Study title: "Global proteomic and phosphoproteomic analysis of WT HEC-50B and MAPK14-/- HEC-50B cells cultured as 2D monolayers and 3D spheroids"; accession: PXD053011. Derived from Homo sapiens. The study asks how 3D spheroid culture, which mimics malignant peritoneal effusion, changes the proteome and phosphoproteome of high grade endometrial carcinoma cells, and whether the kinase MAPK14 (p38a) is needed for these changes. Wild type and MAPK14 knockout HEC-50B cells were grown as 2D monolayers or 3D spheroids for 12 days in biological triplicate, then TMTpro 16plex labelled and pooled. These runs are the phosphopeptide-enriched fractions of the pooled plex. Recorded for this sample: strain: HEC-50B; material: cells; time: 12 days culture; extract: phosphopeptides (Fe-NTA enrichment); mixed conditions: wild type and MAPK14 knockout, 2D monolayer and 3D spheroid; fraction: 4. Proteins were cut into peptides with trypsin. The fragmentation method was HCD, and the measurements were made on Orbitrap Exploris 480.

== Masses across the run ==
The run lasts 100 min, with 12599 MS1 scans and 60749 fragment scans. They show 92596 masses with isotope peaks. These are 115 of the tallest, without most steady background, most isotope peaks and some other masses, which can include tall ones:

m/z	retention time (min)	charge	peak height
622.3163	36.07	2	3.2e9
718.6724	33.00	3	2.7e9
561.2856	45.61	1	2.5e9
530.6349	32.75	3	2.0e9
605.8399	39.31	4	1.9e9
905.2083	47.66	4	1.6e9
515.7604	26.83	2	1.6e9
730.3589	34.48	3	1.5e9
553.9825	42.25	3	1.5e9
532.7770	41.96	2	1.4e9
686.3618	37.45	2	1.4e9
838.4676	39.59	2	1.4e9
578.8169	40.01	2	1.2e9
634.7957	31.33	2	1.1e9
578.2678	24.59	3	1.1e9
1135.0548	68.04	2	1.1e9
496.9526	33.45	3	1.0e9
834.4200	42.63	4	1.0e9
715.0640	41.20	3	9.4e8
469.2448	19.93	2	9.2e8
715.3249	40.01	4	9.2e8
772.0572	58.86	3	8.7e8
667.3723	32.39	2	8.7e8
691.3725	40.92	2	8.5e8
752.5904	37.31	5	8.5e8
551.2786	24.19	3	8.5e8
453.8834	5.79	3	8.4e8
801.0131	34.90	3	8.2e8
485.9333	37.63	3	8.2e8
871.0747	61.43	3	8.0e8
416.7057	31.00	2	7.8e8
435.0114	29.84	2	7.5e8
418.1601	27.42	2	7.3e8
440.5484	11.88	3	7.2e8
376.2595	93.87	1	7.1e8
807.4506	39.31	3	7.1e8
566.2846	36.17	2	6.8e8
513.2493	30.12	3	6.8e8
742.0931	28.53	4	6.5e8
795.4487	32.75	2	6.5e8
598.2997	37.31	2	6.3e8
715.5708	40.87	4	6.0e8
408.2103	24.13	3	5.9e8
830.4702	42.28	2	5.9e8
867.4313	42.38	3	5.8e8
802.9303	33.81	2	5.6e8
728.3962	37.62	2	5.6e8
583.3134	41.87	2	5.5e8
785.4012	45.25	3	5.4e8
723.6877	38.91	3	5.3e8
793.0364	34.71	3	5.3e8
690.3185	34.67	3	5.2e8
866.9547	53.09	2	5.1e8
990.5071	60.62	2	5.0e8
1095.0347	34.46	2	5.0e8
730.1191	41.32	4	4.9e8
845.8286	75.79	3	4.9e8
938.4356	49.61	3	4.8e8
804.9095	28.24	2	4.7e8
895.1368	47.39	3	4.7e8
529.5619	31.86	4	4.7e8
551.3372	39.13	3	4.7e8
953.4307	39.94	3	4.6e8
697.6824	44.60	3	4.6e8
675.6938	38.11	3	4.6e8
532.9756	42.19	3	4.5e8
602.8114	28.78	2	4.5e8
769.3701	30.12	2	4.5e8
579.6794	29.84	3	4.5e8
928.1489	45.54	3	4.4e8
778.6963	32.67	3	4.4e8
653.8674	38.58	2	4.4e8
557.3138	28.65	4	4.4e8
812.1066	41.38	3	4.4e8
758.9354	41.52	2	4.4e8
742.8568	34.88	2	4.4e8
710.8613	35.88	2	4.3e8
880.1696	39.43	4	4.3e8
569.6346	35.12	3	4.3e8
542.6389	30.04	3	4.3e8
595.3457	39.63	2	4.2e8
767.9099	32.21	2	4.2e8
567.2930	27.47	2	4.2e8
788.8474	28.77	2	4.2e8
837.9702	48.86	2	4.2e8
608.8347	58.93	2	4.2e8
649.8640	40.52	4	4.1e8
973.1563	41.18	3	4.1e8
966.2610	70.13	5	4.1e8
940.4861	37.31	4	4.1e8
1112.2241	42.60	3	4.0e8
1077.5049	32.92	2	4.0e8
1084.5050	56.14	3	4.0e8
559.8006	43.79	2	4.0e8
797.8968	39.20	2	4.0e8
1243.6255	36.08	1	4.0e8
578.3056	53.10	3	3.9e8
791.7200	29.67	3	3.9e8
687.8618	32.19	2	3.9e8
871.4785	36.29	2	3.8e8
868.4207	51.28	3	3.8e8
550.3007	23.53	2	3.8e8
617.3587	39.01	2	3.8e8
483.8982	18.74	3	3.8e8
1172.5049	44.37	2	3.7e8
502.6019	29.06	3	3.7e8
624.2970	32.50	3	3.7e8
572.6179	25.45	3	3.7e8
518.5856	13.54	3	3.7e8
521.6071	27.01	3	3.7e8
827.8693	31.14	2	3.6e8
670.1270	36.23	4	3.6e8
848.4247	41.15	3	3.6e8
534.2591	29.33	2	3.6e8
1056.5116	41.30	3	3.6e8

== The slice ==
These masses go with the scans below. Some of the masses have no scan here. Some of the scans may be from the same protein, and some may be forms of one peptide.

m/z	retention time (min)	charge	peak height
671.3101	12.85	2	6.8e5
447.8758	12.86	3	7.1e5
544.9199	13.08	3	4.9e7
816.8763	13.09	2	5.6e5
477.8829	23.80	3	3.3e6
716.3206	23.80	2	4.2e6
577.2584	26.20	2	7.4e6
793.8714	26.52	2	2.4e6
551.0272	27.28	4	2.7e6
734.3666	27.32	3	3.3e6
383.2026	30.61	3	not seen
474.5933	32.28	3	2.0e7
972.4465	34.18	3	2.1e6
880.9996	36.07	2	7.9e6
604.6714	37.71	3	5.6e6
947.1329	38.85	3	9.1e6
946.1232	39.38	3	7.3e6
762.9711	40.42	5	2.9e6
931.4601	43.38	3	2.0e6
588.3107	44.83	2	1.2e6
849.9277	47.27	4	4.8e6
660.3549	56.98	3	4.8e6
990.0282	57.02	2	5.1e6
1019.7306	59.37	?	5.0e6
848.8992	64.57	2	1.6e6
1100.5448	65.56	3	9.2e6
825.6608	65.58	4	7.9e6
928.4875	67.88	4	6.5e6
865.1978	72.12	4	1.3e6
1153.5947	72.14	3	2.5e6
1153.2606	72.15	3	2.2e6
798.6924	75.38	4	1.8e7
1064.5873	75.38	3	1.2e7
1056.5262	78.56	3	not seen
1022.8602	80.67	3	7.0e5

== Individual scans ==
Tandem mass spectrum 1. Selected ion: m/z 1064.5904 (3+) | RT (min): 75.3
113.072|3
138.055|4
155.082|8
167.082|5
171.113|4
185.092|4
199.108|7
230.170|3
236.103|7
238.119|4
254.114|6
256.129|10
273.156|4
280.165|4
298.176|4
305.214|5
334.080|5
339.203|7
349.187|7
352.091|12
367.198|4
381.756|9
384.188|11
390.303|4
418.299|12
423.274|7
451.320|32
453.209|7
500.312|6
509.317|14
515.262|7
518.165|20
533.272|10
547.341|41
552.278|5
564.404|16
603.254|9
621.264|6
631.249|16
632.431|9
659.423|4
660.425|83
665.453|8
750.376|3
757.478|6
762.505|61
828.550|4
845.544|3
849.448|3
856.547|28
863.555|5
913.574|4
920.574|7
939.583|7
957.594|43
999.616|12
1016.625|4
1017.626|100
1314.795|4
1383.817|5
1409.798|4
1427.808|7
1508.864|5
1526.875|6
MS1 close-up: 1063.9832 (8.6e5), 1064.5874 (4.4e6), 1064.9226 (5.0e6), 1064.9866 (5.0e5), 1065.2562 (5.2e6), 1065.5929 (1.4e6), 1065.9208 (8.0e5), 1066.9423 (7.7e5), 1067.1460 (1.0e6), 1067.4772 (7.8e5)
Rank 1: [+304.2071]-IEIPVTPTGQSVPSS[+79.9663]PSIPGTPTLK[+304.2071]
Estimated confidence: 85%
Other candidates: [+304.2071]-IEIPVTPTGQSVPS[+79.9663]SPSIPGTPTLK[+304.2071] (confidence 5%)
Source protein: mRNA (2'-O-methyladenosine-N(6)-)-methyltransferase (PCIF1, Q9H4Z3)
Fragment annotation, assuming the first:
155.082 → int(PG)
167.082 → int(PS-H2O)
171.113 → int(TP-CO)
185.092 → int(PS)
199.108 → int(TP)
238.119 → int(PTG-H2O)
256.129 → int(PTG)
280.165 → int(PVT-H2O)
298.176 → int(PVT)
305.214 → intact tag
334.080 → int(PSS[+79.9663]-H2O)
352.091 → int(PSS[+79.9663])
381.756 → y4²⁺
384.188 → int(PTGQ)
390.303 → a1
418.299 → b1
423.274 → y5-H2O²⁺
451.320 → y1
500.312 → y7-H2O²⁺
509.317 → y7²⁺
547.341 → b2
564.404 → y2
632.431 → a3
660.425 → b3
665.453 → y3
757.478 → b4
762.505 → y4
828.550 → a5
845.544 → y5-H2O
856.547 → b5
863.555 → y5
920.574 → y6
939.583 → b6-H2O
957.594 → b6
999.616 → y7-H2O
1017.626 → y7
1314.795 → y10
1383.817 → y11-H3PO4
1409.798 → b11-H2O
1427.808 → b11
1508.864 → b12-H2O
1526.875 → b12

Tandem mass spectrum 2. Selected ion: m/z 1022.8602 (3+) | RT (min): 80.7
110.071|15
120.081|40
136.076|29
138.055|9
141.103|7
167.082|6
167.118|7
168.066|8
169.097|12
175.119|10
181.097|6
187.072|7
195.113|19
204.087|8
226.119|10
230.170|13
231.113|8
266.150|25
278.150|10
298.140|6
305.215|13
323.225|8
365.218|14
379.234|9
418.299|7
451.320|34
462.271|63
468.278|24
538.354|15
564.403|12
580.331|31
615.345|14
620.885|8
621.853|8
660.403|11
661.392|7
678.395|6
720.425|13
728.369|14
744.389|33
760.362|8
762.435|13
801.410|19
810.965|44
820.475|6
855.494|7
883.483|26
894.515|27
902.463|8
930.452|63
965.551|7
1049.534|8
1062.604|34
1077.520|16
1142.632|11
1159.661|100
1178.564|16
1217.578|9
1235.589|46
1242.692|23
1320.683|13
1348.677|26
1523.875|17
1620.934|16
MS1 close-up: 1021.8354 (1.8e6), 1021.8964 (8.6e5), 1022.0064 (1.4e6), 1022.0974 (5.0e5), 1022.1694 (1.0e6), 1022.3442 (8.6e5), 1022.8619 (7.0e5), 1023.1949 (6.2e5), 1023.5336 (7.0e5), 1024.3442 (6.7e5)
Rank 1: [+304.2071]-YFEGEFTGLPPALT[+79.9663]PPAPHSLLTAR
Estimated confidence: 99%
Source protein: Serine/threonine-protein kinase N3 (PKN3, Q6P5Z2)
Fragment annotation:
110.071 → imm H
120.081 → imm F
136.076 → imm Y
141.103 → int(PA-CO)
167.118 → int(PP-CO)
169.097 → int(PA)
175.119 → y1
187.072 → int(EG)
195.113 → int(PP)
266.150 → int(PPA)
305.215 → intact tag
365.218 → int(GLPP)
379.234 → int(LPPA)
468.278 → b1
580.331 → y11²⁺
615.345 → b2
621.853 → y12-H3PO4²⁺
660.403 → y6
678.395 → y13-H3PO4²⁺
744.389 → b3
762.435 → y15-H3PO4²⁺
801.410 → b4
810.965 → y16-H3PO4²⁺
894.515 → y8
902.463 → a5
930.452 → b5
965.551 → y9
1062.604 → y10
1077.520 → b6
1142.632 → y11-NH3
1159.661 → y11
1178.564 → b7
1217.578 → b8-H2O
1235.589 → b8
1242.692 → y12-H3PO4
1320.683 → a9
1348.677 → b9
1523.875 → y15-H3PO4
1620.934 → y16-H3PO4

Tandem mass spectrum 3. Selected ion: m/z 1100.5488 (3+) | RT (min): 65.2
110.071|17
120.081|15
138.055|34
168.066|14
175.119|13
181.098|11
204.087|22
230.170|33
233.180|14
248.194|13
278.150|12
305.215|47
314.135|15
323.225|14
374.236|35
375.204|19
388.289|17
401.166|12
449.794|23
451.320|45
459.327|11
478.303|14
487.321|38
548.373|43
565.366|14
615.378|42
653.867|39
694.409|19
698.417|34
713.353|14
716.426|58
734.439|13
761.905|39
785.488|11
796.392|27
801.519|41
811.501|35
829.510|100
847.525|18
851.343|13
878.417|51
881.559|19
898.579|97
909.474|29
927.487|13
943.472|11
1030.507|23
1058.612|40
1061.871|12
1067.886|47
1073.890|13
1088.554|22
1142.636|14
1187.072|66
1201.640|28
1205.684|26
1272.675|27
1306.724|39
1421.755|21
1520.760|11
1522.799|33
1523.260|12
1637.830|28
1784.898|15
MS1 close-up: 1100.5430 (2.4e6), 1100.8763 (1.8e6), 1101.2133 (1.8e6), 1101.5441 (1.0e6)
Rank 1: [+304.2071]-S[+79.9663]LQTLPTDSSTFDTDTFC[+57.0215]PPRPK[+304.2071]
Estimated confidence: 99%
Source protein: Mitochondrial dynamics protein MIEF1 (MIEF1, Q9NQG6)
Fragment annotation:
120.081 → imm F
305.215 → intact tag
314.135 → int(PTD)
401.166 → int(PTDS)
449.794 → y5²⁺
451.320 → y1
487.321 → b2-H3PO4
548.373 → y2
615.378 → b3-H3PO4
653.867 → y8²⁺
713.353 → b3
716.426 → b4-H3PO4
761.905 → y10²⁺
796.392 → b4-H2O
801.519 → y4
829.510 → b5-H3PO4
881.559 → y5-NH3
898.579 → y5
909.474 → b5-H2O
927.487 → b5
943.472 → y13²⁺
1030.507 → y15²⁺
1058.612 → y6
1067.886 → parent-H3PO4³⁺
1142.636 → b8-H3PO4
1187.072 → y18²⁺
1205.684 → y7
1306.724 → y8
1421.755 → y9
1522.799 → y10
1637.830 → y11
1784.898 → y12

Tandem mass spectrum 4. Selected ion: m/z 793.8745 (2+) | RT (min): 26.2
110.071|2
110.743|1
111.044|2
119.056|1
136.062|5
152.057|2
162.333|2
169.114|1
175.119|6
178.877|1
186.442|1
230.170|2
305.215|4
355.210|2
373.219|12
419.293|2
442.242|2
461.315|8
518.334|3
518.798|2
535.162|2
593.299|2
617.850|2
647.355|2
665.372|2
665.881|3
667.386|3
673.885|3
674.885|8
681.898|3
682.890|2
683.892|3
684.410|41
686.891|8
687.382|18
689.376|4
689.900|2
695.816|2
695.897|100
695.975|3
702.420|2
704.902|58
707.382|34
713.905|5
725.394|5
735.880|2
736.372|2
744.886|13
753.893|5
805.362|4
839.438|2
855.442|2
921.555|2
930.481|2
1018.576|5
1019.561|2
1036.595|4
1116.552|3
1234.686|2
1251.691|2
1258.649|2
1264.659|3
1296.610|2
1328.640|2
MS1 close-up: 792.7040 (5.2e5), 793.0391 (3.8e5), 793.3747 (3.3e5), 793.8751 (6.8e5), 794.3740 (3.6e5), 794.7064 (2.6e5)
Rank 1: [+304.2071]-RGPS[+79.9663]PPAS[+79.9663]PTR
Estimated confidence: 80%
Other candidates: [+304.2071]-RGPS[+79.9663]PPASPT[+79.9663]R (confidence 15%)
Source protein: Serine/threonine-protein kinase N3 (PKN3, Q6P5Z2)
Fragment annotation, assuming the first:
175.119 → y1
305.215 → intact tag
355.210 → y3-H2O
373.219 → y3
442.242 → y4-H3PO4
461.315 → b1
518.334 → b2
684.410 → b4-H3PO4
707.382 → y7-H3PO4
744.886 → parent-H3PO4²⁺
805.362 → y7
1116.552 → b8-H3PO4

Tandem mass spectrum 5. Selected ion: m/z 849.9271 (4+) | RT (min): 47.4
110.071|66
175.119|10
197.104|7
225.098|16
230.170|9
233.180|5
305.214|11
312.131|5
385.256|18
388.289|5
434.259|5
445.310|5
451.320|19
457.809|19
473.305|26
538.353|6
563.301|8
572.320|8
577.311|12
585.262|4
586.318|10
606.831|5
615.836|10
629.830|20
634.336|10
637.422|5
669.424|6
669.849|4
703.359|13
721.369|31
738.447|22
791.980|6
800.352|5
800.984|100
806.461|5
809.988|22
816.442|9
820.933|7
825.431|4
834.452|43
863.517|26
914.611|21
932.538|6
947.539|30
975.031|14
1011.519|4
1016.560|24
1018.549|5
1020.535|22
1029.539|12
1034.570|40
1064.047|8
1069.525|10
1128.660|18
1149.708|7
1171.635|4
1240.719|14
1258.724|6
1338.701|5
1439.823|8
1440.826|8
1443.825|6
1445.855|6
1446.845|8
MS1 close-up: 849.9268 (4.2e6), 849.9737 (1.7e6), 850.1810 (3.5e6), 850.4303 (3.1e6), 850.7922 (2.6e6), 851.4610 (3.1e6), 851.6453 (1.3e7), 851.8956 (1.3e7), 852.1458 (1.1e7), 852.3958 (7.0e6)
Rank 1: [+304.2071]-EEASLLSHSPGTSNQSQPC[+57.0215]S[+79.9663]PK[+304.2071]PIR picked at isotope +1
Estimated confidence: 98%
Source protein: mRNA (2'-O-methyladenosine-N(6)-)-methyltransferase (PCIF1, Q9H4Z3)
Fragment annotation:
110.071 → imm H
175.119 → y1
197.104 → int(SH-CO)
225.098 → int(SH)
305.214 → intact tag
312.131 → int(SHS)
385.256 → y3
434.259 → b1
457.809 → y5²⁺
563.301 → b2
577.311 → b8-H2O²⁺
585.262 → int(PGTSNQ)
586.318 → b8²⁺
629.830 → b9²⁺
634.336 → b3
669.849 → y8²⁺
703.359 → b4-H2O
721.369 → b4
806.461 → a5
816.442 → b5-H2O
834.452 → b5
914.611 → y5
947.539 → b6
1016.560 → b7-H2O
1020.535 → y16-H3PO4²⁺
1034.570 → b7
1064.047 → y17-H3PO4²⁺
1069.525 → y16²⁺
1171.635 → b8
1240.719 → y8-H3PO4
1338.701 → y8

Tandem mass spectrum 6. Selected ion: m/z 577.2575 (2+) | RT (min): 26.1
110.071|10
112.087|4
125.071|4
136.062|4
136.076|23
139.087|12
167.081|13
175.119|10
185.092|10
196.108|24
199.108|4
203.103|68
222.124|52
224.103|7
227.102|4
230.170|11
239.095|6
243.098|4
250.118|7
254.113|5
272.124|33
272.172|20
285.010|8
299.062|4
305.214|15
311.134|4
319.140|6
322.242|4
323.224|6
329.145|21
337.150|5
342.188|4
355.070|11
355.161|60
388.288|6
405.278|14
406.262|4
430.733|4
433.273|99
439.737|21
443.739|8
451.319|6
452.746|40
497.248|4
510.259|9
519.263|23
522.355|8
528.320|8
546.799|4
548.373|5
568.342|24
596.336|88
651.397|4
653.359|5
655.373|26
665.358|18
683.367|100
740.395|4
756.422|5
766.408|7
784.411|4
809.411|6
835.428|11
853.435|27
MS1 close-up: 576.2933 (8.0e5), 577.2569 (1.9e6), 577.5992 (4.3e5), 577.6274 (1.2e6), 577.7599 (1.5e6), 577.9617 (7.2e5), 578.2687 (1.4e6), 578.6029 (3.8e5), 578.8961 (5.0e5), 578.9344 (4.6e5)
Rank 1: [+304.2071]-QYSTS[+79.9663]PS
Estimated confidence: 95%
Source protein: Isoform 3 of Protein RUFY3 (RUFY3, Q7L099-3) (or a close relative)
Fragment annotation:
136.076 → imm Y
185.092 → y2-H2O
203.103 → y2
272.124 → y3-H3PO4
305.214 → intact tag
405.278 → a1
433.273 → b1
568.342 → a2
596.336 → b2
655.373 → a3
665.358 → b3-H2O
683.367 → b3
756.422 → a4
766.408 → b4-H2O
784.411 → b4
853.435 → b5-H3PO4

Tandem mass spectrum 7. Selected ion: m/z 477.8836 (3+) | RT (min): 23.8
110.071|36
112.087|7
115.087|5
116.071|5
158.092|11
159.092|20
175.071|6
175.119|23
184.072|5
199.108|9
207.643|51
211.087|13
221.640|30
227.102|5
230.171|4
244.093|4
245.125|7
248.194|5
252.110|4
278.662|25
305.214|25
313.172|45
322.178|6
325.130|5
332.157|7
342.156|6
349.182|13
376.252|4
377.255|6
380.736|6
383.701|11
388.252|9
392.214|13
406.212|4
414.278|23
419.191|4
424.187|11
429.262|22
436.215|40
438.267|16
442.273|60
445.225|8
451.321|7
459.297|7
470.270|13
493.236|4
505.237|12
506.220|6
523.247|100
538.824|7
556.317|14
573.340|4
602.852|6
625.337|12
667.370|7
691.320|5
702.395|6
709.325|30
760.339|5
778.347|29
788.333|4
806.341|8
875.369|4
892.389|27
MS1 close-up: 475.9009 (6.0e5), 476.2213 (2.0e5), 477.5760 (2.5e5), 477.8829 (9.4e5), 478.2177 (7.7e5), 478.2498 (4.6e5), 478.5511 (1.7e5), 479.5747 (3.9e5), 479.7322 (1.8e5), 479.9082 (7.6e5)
Rank 1: [+304.2071]-HNS[+79.9663]WSSSSR
Estimated confidence: 99%
Source protein: Enhancer of mRNA-decapping protein 3 (EDC3, Q96F86)
Fragment annotation:
110.071 → imm H
112.087 → imm R-NH3
158.092 → y1-NH3
159.092 → imm W
175.071 → int(SS)
175.119 → y1
221.640 → b1²⁺
245.125 → y2-NH3
278.662 → b2²⁺
305.214 → intact tag
313.172 → b3-H3PO4²⁺
332.157 → y3-NH3
349.182 → y3
406.212 → b4-H3PO4²⁺
414.278 → a1
419.191 → y4-NH3
436.215 → y4
442.273 → b1
445.225 → parent-H3PO4³⁺
505.237 → y5-H2O
506.220 → y5-NH3
523.247 → y5
556.317 → b2
625.337 → b3-H3PO4
691.320 → y6-H2O
709.325 → y6
778.347 → y7-H3PO4
892.389 → y8-H3PO4

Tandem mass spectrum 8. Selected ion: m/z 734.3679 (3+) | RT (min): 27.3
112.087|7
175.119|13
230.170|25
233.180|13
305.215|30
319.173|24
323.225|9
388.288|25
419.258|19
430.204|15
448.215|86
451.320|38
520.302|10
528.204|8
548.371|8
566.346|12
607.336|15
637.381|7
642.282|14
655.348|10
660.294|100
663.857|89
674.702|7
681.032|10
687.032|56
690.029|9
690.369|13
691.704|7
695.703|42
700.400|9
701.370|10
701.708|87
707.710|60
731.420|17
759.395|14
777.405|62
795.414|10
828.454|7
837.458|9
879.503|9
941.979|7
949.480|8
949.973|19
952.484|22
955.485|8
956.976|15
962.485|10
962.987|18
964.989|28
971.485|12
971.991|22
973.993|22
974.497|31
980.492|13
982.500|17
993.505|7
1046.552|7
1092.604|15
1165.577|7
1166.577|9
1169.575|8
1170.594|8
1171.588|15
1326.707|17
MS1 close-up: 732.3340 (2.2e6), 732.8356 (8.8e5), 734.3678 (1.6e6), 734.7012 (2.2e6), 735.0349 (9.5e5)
Rank 1: [+304.2071]-NTSTS[+79.9663]PHK[+304.2071]PDEGSR
Estimated confidence: 85%
Other candidates: [+304.2071]-NTST[+79.9663]SPHK[+304.2071]PDEGSR (confidence 10%)
Source protein: Transcription factor SOX-6 (SOX6, P35712)
Fragment annotation, assuming the first:
112.087 → imm R-NH3
175.119 → y1
305.215 → intact tag
319.173 → y3
419.258 → b1
430.204 → y4-H2O
448.215 → y4
520.302 → b2
607.336 → b3
642.282 → y6-H2O
655.348 → y9-NH3²⁺
660.294 → y6
663.857 → y9²⁺
690.369 → b4-H2O
701.708 → parent-H3PO4³⁺
777.405 → b5-H3PO4
828.454 → b10-H3PO4²⁺
879.503 → int(PHK[+304.2071]PD)
1092.604 → y7
1326.707 → y9

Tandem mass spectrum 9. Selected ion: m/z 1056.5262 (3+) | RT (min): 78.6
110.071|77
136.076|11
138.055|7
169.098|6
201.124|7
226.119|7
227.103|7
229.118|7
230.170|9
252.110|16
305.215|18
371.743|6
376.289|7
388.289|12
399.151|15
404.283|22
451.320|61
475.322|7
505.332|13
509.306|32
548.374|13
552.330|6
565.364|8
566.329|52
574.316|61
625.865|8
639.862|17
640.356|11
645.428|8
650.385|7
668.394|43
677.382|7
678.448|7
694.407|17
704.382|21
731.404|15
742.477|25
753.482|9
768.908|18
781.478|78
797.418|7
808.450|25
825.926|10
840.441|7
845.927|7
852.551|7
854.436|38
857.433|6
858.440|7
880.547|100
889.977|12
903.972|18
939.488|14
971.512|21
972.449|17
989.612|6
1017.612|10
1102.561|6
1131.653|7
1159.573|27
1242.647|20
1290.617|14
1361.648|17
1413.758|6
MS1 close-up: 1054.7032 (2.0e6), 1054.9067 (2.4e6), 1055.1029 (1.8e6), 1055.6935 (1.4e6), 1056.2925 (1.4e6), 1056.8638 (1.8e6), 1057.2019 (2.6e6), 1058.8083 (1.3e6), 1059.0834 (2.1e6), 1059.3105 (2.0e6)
Rank 1: [+304.2071]-VTYLVHNFEEGGGVAMGMYNQDK[+304.2071]
Estimated confidence: 90%
Source protein: Isocitrate dehydrogenase [NADP] cytoplasmic (IDH1, O75874)
Fragment annotation:
110.071 → imm H
136.076 → imm Y
252.110 → int(HN)
305.215 → intact tag
376.289 → a1
404.283 → b1
451.320 → y1
505.332 → b2
509.306 → b6²⁺
566.329 → b7²⁺
639.862 → b8²⁺
650.385 → b3-H2O
668.394 → b3
677.382 → y3-NH3
694.407 → y3
704.382 → b9²⁺
753.482 → a4
768.908 → b10²⁺
781.478 → b4
797.418 → b11²⁺
808.450 → y4
825.926 → b12²⁺
845.927 → b13-NH3²⁺
852.551 → a5
854.436 → b13²⁺
880.547 → b5
903.972 → b14²⁺
939.488 → b15²⁺
971.512 → y5
989.612 → a6
1017.612 → b6
1102.561 → y6
1131.653 → b7
1159.573 → y7
1290.617 → y8
1361.648 → y9

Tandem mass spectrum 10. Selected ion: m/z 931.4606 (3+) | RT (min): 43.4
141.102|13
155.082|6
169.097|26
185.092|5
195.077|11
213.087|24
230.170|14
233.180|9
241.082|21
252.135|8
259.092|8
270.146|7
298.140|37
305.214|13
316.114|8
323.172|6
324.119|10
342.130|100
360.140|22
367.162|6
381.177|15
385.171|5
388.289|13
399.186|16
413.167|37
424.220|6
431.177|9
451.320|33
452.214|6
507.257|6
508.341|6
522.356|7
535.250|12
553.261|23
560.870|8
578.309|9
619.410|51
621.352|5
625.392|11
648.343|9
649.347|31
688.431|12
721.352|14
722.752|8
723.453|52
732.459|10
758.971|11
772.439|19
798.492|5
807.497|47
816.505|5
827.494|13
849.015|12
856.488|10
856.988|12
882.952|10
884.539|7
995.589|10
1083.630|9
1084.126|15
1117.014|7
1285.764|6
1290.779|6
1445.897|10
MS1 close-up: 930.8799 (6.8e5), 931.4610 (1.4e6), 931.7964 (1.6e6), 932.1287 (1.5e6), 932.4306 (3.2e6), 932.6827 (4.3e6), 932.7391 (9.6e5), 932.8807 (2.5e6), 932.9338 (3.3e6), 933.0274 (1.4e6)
Rank 1: [+42.0106]-SETAPAETAT[+79.9663]PAPVEK[+304.2071]S[+79.9663]PAK[+304.2071]
Estimated confidence: 80%
Other candidates: [+42.0106]-SETAPAET[+79.9663]ATPAPVEK[+304.2071]S[+79.9663]PAK[+304.2071] (confidence 20%)
Source protein: Histone H1.5 (H1-5, P16401)
Fragment annotation, assuming the first:
141.102 → int(AP-CO)
169.097 → int(AP)
241.082 → b2-H2O
252.135 → int(TAP-H2O)
259.092 → b2
270.146 → int(TAP)
298.140 → int(PAE)
305.214 → intact tag
342.130 → b3-H2O
360.140 → b3
399.186 → int(ETAP)
413.167 → b4-H2O
431.177 → b4
451.320 → y1
522.356 → y2
560.870 → y5-H3PO4²⁺
619.410 → y3
625.392 → y6-H3PO4²⁺
688.431 → y4-H3PO4
723.453 → y8-H3PO4²⁺
758.971 → y9-H3PO4²⁺
772.439 → y8²⁺
807.497 → y10-H3PO4²⁺
856.488 → y10²⁺
856.988 → y10²⁺ isotope
1445.897 → y8-H3PO4

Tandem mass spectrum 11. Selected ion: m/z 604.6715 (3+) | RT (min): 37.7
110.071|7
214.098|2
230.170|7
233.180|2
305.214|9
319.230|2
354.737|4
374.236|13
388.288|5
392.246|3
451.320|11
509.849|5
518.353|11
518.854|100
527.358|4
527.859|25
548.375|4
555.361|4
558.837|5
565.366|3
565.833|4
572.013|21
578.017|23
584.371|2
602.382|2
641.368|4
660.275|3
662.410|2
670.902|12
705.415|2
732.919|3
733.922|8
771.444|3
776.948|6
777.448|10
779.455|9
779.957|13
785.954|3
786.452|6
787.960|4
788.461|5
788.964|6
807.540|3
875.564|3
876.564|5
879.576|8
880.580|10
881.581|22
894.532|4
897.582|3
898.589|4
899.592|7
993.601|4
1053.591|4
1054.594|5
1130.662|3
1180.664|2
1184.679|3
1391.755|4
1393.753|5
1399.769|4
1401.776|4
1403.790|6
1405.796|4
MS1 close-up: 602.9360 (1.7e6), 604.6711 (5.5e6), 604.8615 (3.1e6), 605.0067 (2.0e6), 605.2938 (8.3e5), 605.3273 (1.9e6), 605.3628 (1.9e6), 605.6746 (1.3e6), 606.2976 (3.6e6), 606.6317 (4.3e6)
Rank 1: [+304.2071]-S[+79.9663]PLHVGETRK[+304.2071]
Estimated confidence: 90%
Source protein: Transcription intermediary factor 1-alpha (TRIM24, O15164)
Fragment annotation:
110.071 → imm H
305.214 → intact tag
354.737 → y3²⁺
451.320 → y1
565.833 → y7²⁺
572.013 → parent-H3PO4³⁺
584.371 → b3-H3PO4
670.902 → y9²⁺
894.532 → y5
993.601 → y6
1130.662 → y7

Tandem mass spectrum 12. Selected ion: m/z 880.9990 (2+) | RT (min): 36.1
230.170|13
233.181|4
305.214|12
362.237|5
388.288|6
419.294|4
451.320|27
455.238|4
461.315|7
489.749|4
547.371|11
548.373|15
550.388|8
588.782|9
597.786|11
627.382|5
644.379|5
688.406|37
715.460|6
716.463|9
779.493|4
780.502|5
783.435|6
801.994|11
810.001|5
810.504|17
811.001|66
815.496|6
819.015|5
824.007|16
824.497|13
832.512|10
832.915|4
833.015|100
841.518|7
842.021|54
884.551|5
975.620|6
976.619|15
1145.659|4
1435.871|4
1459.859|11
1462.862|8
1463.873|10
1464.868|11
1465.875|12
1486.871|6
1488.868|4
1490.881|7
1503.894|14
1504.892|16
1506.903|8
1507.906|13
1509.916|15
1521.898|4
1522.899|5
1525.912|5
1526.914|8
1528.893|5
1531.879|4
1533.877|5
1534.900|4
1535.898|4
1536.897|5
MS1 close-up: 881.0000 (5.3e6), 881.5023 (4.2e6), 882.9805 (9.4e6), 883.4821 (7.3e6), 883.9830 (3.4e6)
Rank 1: [+304.2071]-RGTS[+79.9663]PVTQVK[+304.2071]
Estimated confidence: 80%
Other candidates: [+304.2071]-RGT[+79.9663]SPVTQVK[+304.2071] (confidence 10%)
Source protein: Transcription factor SOX-6 (SOX6, P35712)
Fragment annotation, assuming the first:
305.214 → intact tag
451.320 → y1
461.315 → b1
550.388 → y2
688.406 → b4-H3PO4
779.493 → y4
975.620 → y6

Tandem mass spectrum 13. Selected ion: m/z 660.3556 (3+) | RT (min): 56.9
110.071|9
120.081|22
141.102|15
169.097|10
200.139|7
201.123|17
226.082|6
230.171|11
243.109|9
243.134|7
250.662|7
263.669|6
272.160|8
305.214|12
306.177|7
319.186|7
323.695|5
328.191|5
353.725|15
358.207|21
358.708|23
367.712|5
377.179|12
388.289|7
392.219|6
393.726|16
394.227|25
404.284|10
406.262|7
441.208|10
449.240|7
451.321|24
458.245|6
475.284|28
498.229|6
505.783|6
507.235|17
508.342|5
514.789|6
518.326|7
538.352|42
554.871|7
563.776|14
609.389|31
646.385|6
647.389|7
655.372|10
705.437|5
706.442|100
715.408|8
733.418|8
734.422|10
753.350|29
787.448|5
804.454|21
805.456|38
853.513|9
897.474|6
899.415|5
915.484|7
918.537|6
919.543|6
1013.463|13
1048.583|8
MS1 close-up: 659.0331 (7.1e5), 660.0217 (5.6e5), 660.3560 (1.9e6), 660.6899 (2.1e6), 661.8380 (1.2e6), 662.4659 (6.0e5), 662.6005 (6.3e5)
Rank 1: [+304.2071]-TS[+79.9663]PTQNLFPASK[+304.2071]
Estimated confidence: 98%
Source protein: Transcription factor SOX-6 (SOX6, P35712)
Fragment annotation:
120.081 → imm F
141.102 → int(PA-CO)
169.097 → int(PA)
243.109 → int(QN)
305.214 → intact tag
353.725 → y4²⁺
406.262 → b1
441.208 → int(PTQN)
451.321 → y1
475.284 → b2-H3PO4
538.352 → y2
609.389 → y3
655.372 → y9²⁺
706.442 → y4
753.350 → b4-H2O
853.513 → y5
899.415 → b5
915.484 → b6-H3PO4
1013.463 → b6

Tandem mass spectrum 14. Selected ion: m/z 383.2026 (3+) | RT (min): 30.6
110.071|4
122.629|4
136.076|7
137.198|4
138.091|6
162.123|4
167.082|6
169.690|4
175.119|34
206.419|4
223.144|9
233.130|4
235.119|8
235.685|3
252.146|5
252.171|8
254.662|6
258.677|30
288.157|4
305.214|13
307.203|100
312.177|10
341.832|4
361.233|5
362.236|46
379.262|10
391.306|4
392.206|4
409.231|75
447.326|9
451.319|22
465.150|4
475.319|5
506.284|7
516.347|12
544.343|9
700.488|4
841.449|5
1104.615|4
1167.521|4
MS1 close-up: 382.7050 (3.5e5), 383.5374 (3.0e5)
Rank 1: [+304.2071]-GIS[+79.9663]PPHR
Estimated confidence: 99%
Source protein: Isoform PML-2 of Protein PML (PML, P29590-8) (or a close relative)
Fragment annotation:
110.071 → imm H
175.119 → y1
235.119 → int(PH)
288.157 → y5-H3PO4²⁺
305.214 → intact tag
312.177 → y2
362.236 → b1
392.206 → y3-NH3
409.231 → y3
447.326 → a2
475.319 → b2
506.284 → y4
544.343 → b3-H3PO4

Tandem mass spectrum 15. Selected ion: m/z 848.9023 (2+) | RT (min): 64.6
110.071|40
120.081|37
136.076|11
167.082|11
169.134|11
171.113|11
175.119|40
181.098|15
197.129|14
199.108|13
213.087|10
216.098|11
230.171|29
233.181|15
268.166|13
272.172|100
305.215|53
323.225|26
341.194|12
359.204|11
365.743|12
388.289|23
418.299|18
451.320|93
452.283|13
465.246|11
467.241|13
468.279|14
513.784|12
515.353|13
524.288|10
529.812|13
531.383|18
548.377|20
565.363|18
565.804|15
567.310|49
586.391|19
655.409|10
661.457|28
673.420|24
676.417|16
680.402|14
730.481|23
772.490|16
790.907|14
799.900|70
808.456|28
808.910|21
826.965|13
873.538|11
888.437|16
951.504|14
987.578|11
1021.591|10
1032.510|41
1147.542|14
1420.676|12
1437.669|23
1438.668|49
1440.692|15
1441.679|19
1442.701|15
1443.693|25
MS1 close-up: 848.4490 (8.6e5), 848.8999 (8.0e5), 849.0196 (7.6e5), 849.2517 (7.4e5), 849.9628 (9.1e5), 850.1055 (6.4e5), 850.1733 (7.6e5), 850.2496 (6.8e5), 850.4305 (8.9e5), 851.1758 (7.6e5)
Rank 1: [+304.2071]-FDLQFS[+79.9663]TDSPR
Estimated confidence: 55%
Other candidates: [+304.2071]-FDLQFSTDS[+79.9663]PR (confidence 30%); [+304.2071]-FDLQFST[+79.9663]DSPR (confidence 15%)
Source protein: Condensin complex subunit 2 (NCAPH, Q15003)
Fragment annotation, assuming the first:
120.081 → imm F
175.119 → y1
272.172 → y2
305.215 → intact tag
341.194 → y3-H2O
359.204 → y3
452.283 → b1
567.310 → b2
808.456 → b4
1032.510 → y9-H3PO4
1147.542 → y10-H3PO4

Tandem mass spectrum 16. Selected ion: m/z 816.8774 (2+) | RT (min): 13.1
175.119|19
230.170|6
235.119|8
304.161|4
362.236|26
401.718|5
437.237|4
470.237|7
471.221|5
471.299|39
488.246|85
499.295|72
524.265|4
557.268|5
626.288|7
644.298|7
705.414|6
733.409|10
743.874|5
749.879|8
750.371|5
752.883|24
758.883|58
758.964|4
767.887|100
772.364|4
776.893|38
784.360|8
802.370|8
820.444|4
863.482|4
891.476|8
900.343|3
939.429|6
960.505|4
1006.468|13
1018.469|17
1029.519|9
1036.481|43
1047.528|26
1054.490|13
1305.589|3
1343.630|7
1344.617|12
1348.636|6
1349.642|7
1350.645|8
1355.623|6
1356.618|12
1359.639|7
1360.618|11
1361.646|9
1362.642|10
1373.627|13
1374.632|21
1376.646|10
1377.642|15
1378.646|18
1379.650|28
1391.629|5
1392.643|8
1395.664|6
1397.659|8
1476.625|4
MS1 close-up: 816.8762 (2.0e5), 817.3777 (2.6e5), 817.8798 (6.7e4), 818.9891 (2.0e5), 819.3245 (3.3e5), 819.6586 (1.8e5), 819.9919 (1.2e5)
Rank 1: [+304.2071]-GHPHSASS[+79.9663]PSER
Estimated confidence: 98%
Source protein: Condensin complex subunit 2 (NCAPH, Q15003)
Fragment annotation:
175.119 → y1
235.119 → int(HP)
304.161 → y2
362.236 → b1
437.237 → b6-H2O²⁺
470.237 → y4-H2O
471.221 → y4-NH3
471.299 → a2
488.246 → y4
499.295 → b2
524.265 → b8-H3PO4²⁺
557.268 → y5-H3PO4
644.298 → y6-H3PO4
705.414 → a4
733.409 → b4
767.887 → parent-H3PO4²⁺
802.370 → y8-H3PO4
820.444 → b5
863.482 → a6
891.476 → b6
900.343 → y8
939.429 → y9-H3PO4
960.505 → b7-H2O
1036.481 → y10-H3PO4
1047.528 → b8-H3PO4

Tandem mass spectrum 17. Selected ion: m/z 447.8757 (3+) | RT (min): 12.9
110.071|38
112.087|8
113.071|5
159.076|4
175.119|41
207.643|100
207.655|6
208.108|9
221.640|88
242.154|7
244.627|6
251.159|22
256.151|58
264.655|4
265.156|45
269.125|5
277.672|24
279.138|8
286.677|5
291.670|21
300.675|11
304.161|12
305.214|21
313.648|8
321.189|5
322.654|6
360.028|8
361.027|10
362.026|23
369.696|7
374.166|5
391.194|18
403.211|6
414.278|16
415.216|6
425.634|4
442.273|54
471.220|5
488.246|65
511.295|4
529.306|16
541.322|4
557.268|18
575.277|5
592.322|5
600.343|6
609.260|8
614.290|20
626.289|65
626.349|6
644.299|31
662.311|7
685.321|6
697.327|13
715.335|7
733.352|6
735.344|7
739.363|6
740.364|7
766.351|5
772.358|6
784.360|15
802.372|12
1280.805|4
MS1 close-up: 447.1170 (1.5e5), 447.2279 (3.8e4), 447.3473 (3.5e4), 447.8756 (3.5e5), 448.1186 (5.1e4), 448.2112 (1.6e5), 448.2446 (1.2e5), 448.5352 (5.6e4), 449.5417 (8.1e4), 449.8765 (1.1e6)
Relative to scan 16, this peptide measures about 291.13 Da lighter. The peaks in common include scan 16's y1, y2 and y4. Shifted by that mass: that scan's b4 to 442.273 (b1 here), b5 to 529.306 (b2 here), b6 to 600.343 (b3 here).
Rank 1: [+304.2071]-HSASS[+79.9663]PSER
Estimated confidence: 85%
Other candidates: [+304.2071]-HSAS[+79.9663]SPSER (confidence 15%)
Source protein: Condensin complex subunit 2 (NCAPH, Q15003)
Fragment annotation, assuming the first:
110.071 → imm H
112.087 → imm R-NH3
159.076 → int(SA)
175.119 → y1
221.640 → b1²⁺
244.627 → y4²⁺
256.151 → b2-H2O²⁺
265.156 → b2²⁺
279.138 → y5-H3PO4²⁺
291.670 → b3-H2O²⁺
300.675 → b3²⁺
304.161 → y2
305.214 → intact tag
322.654 → y6-H3PO4²⁺
374.166 → y3-NH3
391.194 → y3
414.278 → a1
415.216 → parent-H3PO4³⁺
442.273 → b1
471.220 → y4-NH3
488.246 → y4
511.295 → b2-H2O
529.306 → b2
557.268 → y5-H3PO4
600.343 → b3
644.299 → y6-H3PO4
715.335 → y7-H3PO4
802.372 → y8-H3PO4

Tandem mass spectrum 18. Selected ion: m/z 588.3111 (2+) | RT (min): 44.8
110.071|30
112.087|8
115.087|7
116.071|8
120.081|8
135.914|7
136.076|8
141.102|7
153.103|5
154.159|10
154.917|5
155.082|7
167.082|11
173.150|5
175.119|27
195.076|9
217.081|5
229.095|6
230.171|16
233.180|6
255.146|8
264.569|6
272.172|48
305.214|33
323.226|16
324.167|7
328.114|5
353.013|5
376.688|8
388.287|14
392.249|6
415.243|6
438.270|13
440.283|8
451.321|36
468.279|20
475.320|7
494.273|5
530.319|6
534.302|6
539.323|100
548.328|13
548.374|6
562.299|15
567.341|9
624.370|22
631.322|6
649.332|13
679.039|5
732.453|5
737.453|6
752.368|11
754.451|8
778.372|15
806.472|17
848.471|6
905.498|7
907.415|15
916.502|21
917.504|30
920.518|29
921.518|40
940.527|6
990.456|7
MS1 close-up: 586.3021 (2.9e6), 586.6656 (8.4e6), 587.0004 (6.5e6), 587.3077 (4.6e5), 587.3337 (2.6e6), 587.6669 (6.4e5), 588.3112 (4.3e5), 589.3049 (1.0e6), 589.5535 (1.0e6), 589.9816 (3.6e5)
Rank 1: [+304.2071]-YVGLS[+79.9663]PR
Estimated confidence: 99%
Source protein: Isoform 5 of Nuclear factor 1 B-type (NFIB, O00712-5) (or a close relative)
Fragment annotation:
112.087 → imm R-NH3
136.076 → imm Y
175.119 → y1
255.146 → y2-NH3
272.172 → y2
305.214 → intact tag
440.283 → a1
468.279 → b1
539.323 → parent-H3PO4²⁺
567.341 → b2
624.370 → b3
737.453 → b4
806.472 → b5-H3PO4

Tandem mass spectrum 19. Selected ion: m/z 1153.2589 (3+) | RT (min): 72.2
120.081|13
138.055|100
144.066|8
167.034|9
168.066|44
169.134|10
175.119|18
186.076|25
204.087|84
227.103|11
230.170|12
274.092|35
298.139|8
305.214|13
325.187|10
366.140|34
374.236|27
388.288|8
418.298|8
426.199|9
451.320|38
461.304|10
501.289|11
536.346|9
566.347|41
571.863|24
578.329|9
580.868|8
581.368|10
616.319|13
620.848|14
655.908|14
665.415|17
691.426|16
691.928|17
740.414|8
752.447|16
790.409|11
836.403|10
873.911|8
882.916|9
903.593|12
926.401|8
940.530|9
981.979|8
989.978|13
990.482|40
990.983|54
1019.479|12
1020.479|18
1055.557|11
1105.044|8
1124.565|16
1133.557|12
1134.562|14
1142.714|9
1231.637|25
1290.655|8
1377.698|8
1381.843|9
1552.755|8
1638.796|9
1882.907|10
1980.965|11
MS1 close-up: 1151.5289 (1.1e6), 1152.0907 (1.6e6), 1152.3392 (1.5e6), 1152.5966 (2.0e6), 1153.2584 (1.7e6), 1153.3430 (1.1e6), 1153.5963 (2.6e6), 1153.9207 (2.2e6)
Rank 1: [+304.2071]-S[+79.9663]PK[+304.2071]PAAPAAPPFSSSSGVLGTGLC[+57.0215]ELDR
Estimated confidence: 90%
Source protein: Transforming growth factor beta-1-induced transcript 1 protein (TGFB1I1, O43294)
Fragment annotation:
120.081 → imm F
175.119 → y1
305.214 → intact tag
501.289 → b3²⁺
536.346 → b5-H3PO4²⁺
571.863 → b6-H3PO4²⁺
620.848 → b6²⁺
655.908 → b8-H3PO4²⁺
691.426 → b9-H3PO4²⁺
691.928 → b9-H3PO4²⁺ isotope
740.414 → b9²⁺
903.593 → b3-H3PO4
989.978 → y19²⁺
1020.479 → y9
1133.557 → y10
1134.562 → y10 isotope
1142.714 → b6-H3PO4
1381.843 → b9-H3PO4

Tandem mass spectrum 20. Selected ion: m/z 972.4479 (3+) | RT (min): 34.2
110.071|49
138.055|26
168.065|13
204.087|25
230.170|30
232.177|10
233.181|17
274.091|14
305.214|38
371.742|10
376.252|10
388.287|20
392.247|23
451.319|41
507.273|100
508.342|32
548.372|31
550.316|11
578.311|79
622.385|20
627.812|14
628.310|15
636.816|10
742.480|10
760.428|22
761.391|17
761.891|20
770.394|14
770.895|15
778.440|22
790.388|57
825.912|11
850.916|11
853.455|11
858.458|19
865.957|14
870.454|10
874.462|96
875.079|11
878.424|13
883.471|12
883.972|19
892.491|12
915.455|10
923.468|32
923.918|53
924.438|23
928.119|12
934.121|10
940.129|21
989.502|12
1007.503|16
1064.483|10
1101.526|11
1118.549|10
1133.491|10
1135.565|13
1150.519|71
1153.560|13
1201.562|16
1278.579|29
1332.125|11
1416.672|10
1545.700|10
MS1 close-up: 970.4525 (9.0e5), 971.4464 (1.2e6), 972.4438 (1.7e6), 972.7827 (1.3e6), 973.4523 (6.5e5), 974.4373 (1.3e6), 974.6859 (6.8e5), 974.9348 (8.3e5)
Rank 1: [+304.2071]-SDAPDSTGDQPGLHQDNSS[+79.9663]NGK[+304.2071]
Estimated confidence: 60%
Other candidates: [+304.2071]-SDAPDSTGDQPGLHQDNS[+79.9663]SNGK[+304.2071] (confidence 35%)
Source protein: Transcription intermediary factor 1-alpha (TRIM24, O15164)
Fragment annotation, assuming the first:
110.071 → imm H
305.214 → intact tag
392.247 → b1
451.319 → y1
507.273 → b2
508.342 → y2
550.316 → a3
578.311 → b3
622.385 → y3
636.816 → y9-H3PO4²⁺
770.394 → y12-H3PO4²⁺
770.895 → y12-H3PO4²⁺ isotope
778.440 → y5-H3PO4
790.388 → b5
1007.503 → y7-H3PO4
1135.565 → y8-H3PO4
1150.519 → b9
1278.579 → b10

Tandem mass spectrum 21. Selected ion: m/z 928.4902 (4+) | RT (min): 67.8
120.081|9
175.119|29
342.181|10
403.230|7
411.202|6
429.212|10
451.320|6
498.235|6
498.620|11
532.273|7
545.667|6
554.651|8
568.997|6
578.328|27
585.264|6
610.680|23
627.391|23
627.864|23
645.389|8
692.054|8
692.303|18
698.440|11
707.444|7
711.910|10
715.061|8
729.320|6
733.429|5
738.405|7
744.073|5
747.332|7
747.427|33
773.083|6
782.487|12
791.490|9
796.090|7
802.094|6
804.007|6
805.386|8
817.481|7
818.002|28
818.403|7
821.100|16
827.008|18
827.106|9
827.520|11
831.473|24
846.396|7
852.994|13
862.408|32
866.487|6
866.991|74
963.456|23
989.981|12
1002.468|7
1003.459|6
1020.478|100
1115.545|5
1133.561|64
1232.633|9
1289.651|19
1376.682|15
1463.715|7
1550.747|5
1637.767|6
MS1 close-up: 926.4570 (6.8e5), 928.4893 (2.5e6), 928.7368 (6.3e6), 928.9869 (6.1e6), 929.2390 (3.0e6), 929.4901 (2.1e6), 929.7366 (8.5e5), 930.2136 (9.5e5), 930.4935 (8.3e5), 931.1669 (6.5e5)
Relative to scan 19, the neutral mass is about 253.18 Da heavier. Shared peaks include that scan's y1, y9, y10 and y19²⁺. Shifted by that mass, divided by the ion's charge: scan 19's b3²⁺ to 627.864 (b5²⁺ here), b6²⁺ to 747.427 (b8²⁺ here), b9²⁺ to 866.991 (b11²⁺ here).
Rank 1: [+304.2071]-PRS[+79.9663]PK[+304.2071]PAAPAAPPFSSSSGVLGTGLC[+57.0215]ELDR
Estimated confidence: 99%
Source protein: Transforming growth factor beta-1-induced transcript 1 protein (TGFB1I1, O43294)
Fragment annotation:
120.081 → imm F
175.119 → y1
342.181 → int(PPF)
403.230 → y3
429.212 → int(PPFS)
498.620 → b8³⁺
532.273 → y4
554.651 → b10³⁺
578.328 → b11³⁺
610.680 → b12³⁺
627.391 → b3-H3PO4
627.864 → b5²⁺
692.054 → b14³⁺
692.303 → y5
698.440 → b8-H3PO4²⁺
711.910 → b7²⁺
747.427 → b8²⁺
782.487 → b10-H3PO4²⁺
805.386 → y6
818.002 → b11-H3PO4²⁺
827.106 → b19³⁺
831.473 → b10²⁺
862.408 → y7
866.991 → b11²⁺
963.456 → y8
989.981 → y19²⁺
1002.468 → y9-H2O
1003.459 → y9-NH3
1020.478 → y9
1115.545 → y10-H2O
1133.561 → y10
1232.633 → y11
1289.651 → y12
1376.682 → y13
1463.715 → y14
1550.747 → y15
1637.767 → y16

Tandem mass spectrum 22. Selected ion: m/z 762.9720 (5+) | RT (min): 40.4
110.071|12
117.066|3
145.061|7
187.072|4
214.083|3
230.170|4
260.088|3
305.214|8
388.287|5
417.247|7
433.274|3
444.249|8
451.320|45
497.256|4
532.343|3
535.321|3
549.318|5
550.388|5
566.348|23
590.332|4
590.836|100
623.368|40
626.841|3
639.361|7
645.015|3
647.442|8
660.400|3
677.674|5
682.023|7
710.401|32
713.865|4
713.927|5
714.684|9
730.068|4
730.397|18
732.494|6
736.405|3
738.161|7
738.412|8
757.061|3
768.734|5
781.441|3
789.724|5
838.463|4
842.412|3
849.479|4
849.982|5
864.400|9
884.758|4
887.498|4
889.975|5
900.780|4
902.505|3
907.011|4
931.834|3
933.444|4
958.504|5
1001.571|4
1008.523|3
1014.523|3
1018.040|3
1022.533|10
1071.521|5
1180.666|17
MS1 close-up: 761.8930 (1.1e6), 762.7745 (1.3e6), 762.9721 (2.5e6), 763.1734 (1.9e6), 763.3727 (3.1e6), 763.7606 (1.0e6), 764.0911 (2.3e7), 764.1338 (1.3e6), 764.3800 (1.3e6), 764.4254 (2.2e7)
Rank 1: [+304.2071]-ERPAEPLT[+79.9663]PPPSYGHQPQTGSGESSGASGDK[+304.2071] picked at isotope +1
Estimated confidence: 99%
Source protein: Transforming growth factor beta-1-induced transcript 1 protein (TGFB1I1, O43294)
Fragment annotation:
110.071 → imm H
117.066 → int(GS-CO)
145.061 → int(GS)
187.072 → int(GE)
260.088 → int(SGD)
305.214 → intact tag
444.249 → b5²⁺
451.320 → y1
549.318 → b7²⁺
566.348 → y2
590.836 → b8-H3PO4²⁺
623.368 → y3
639.361 → b9-H3PO4²⁺
710.401 → y4
714.684 → b16³⁺
781.441 → y5
789.724 → b18³⁺
838.463 → y6
842.412 → b20³⁺
887.498 → b5
889.975 → b14-H3PO4²⁺
933.444 → b23³⁺
958.504 → b15-H3PO4²⁺
1022.533 → b16-H3PO4²⁺
1071.521 → b16²⁺
1180.666 → b8-H3PO4

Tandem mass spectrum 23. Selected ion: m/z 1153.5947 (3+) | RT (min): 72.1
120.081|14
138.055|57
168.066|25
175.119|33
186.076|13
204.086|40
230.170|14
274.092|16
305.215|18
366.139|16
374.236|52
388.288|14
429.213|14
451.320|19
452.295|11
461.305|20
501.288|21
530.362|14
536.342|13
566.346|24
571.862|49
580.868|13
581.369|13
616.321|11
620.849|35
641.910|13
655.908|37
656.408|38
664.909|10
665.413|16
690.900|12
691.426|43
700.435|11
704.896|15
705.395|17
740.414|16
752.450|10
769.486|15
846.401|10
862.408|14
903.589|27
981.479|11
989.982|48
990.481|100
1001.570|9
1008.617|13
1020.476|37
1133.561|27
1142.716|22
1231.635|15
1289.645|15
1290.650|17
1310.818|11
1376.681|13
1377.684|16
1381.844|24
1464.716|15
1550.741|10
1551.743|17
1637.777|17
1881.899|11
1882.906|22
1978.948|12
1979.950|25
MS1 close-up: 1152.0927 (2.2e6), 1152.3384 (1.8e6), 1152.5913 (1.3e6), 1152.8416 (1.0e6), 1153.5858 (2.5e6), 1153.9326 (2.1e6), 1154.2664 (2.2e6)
Rank 1: [+304.2071]-S[+79.9663]PK[+304.2071]PAAPAAPPFSSSSGVLGTGLC[+57.0215]ELDR picked at isotope +1
Estimated confidence: 99%
Source protein: Transforming growth factor beta-1-induced transcript 1 protein (TGFB1I1, O43294)
Fragment annotation:
120.081 → imm F
175.119 → y1
305.215 → intact tag
429.213 → int(PPFS)
452.295 → b3-H3PO4²⁺
501.288 → b3²⁺
530.362 → int(PK[+304.2071])
536.342 → b5-H3PO4²⁺
571.862 → b6-H3PO4²⁺
620.849 → b6²⁺
655.908 → b8-H3PO4²⁺
656.408 → b8-H3PO4²⁺ isotope
691.426 → b9-H3PO4²⁺
704.896 → b8²⁺
705.395 → b8²⁺ isotope
740.414 → b9²⁺
769.486 → int(PK[+304.2071]PAA)
862.408 → y7
903.589 → b3-H3PO4
989.982 → y19²⁺
990.481 → y19²⁺ isotope
1001.570 → b3
1020.476 → y9
1133.561 → y10
1142.716 → b6-H3PO4
1289.645 → y12
1290.650 → y12 isotope
1310.818 → b8-H3PO4
1376.681 → y13
1377.684 → y13 isotope
1381.844 → b9-H3PO4
1550.741 → y15
1551.743 → y15 isotope
1637.777 → y16
1881.899 → y18
1882.906 → y18 isotope
1978.948 → y19
1979.950 → y19 isotope

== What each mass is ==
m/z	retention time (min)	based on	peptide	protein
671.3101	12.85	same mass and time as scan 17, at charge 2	[+304.2071]-HSASS[+79.9663]PSER (site uncertain)	NCAPH
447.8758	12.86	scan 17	[+304.2071]-HSASS[+79.9663]PSER (site uncertain)	NCAPH
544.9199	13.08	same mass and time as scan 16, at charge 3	[+304.2071]-GHPHSASS[+79.9663]PSER	NCAPH
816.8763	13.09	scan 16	[+304.2071]-GHPHSASS[+79.9663]PSER	NCAPH
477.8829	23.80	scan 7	[+304.2071]-HNS[+79.9663]WSSSSR	EDC3
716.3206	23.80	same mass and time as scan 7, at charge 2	[+304.2071]-HNS[+79.9663]WSSSSR	EDC3
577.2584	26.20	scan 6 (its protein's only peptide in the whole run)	[+304.2071]-QYSTS[+79.9663]PS	RUFY3 (or a close relative) (rests on one peptide)
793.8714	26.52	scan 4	[+304.2071]-RGPS[+79.9663]PPAS[+79.9663]PTR (site uncertain)	PKN3
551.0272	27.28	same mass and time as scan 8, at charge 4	[+304.2071]-NTSTS[+79.9663]PHK[+304.2071]PDEGSR (site uncertain)	SOX6
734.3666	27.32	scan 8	[+304.2071]-NTSTS[+79.9663]PHK[+304.2071]PDEGSR (site uncertain)	SOX6
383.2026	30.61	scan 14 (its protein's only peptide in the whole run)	[+304.2071]-GIS[+79.9663]PPHR	PML (or a close relative) (rests on one peptide)
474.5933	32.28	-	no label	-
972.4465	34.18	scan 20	[+304.2071]-SDAPDSTGDQPGLHQDNSS[+79.9663]NGK[+304.2071] (site uncertain)	TRIM24
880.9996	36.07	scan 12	[+304.2071]-RGTS[+79.9663]PVTQVK[+304.2071] (site uncertain)	SOX6
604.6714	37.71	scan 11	[+304.2071]-S[+79.9663]PLHVGETRK[+304.2071]	TRIM24
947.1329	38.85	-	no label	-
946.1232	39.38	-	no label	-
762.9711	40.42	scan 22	[+304.2071]-ERPAEPLT[+79.9663]PPPSYGHQPQTGSGESSGASGDK[+304.2071] picked at isotope +1	TGFB1I1
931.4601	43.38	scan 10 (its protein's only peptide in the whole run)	[+42.0106]-SETAPAETAT[+79.9663]PAPVEK[+304.2071]S[+79.9663]PAK[+304.2071] (site uncertain)	H1-5 (rests on one peptide)
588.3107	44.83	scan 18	[+304.2071]-YVGLS[+79.9663]PR	NFIB (or a close relative)
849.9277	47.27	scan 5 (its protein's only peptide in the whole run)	[+304.2071]-EEASLLSHSPGTSNQSQPC[+57.0215]S[+79.9663]PK[+304.2071]PIR picked at isotope +1	PCIF1 (rests on one peptide)
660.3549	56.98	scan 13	[+304.2071]-TS[+79.9663]PTQNLFPASK[+304.2071]	SOX6
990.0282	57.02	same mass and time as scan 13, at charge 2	[+304.2071]-TS[+79.9663]PTQNLFPASK[+304.2071]	SOX6
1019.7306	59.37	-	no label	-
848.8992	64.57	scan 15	[+304.2071]-FDLQFS[+79.9663]TDSPR (site uncertain)	NCAPH
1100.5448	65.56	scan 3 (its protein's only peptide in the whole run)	[+304.2071]-S[+79.9663]LQTLPTDSSTFDTDTFC[+57.0215]PPRPK[+304.2071]	MIEF1 (rests on one peptide)
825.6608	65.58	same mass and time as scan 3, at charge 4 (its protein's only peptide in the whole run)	[+304.2071]-S[+79.9663]LQTLPTDSSTFDTDTFC[+57.0215]PPRPK[+304.2071]	MIEF1 (rests on one peptide)
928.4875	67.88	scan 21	[+304.2071]-PRS[+79.9663]PK[+304.2071]PAAPAAPPFSSSSGVLGTGLC[+57.0215]ELDR	TGFB1I1
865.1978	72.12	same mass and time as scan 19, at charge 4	[+304.2071]-S[+79.9663]PK[+304.2071]PAAPAAPPFSSSSGVLGTGLC[+57.0215]ELDR	TGFB1I1
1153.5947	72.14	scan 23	[+304.2071]-S[+79.9663]PK[+304.2071]PAAPAAPPFSSSSGVLGTGLC[+57.0215]ELDR picked at isotope +1	TGFB1I1
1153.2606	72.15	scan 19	[+304.2071]-S[+79.9663]PK[+304.2071]PAAPAAPPFSSSSGVLGTGLC[+57.0215]ELDR	TGFB1I1
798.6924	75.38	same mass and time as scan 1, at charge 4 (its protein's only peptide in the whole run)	[+304.2071]-IEIPVTPTGQSVPSS[+79.9663]PSIPGTPTLK[+304.2071] (site uncertain)	PCIF1 (rests on one peptide)
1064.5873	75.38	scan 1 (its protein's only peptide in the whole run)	[+304.2071]-IEIPVTPTGQSVPSS[+79.9663]PSIPGTPTLK[+304.2071] (site uncertain)	PCIF1 (rests on one peptide)
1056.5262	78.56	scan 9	[+304.2071]-VTYLVHNFEEGGGVAMGMYNQDK[+304.2071]	IDH1
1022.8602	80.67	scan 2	[+304.2071]-YFEGEFTGLPPALT[+79.9663]PPAPHSLLTAR	PKN3

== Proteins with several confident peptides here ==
- Scans 1 and 5: 2 peptides of mRNA (2'-O-methyladenosine-N(6)-)-methyltransferase (PCIF1, Q9H4Z3). These scans cover residues 11-35 and 130-154 of its 704 residues.
- Scans 2 and 4: 2 peptides of Serine/threonine-protein kinase N3 (PKN3, Q6P5Z2). These scans cover residues 541-551 and 847-871 of its 889 residues.
- Scans 8, 12 and 13: 3 peptides of Transcription factor SOX-6 (SOX6, P35712). These scans cover residues 94-107, 408-417 and 441-452 of its 828 residues.
- Scans 11 and 20: 2 peptides of Transcription intermediary factor 1-alpha (TRIM24, O15164). These scans cover residues 780-801 and 811-820 of its 1050 residues.
- Scans 15, 16 and 17: 3 peptides of Condensin complex subunit 2 (NCAPH, Q15003). These scans cover residues 21-32 and 73-83 of its 741 residues.
- Scans 19, 21, 22 and 23: 3 peptides of Transforming growth factor beta-1-induced transcript 1 protein (TGFB1I1, O43294). These scans cover residues 26-56 and 66-95 of its 461 residues.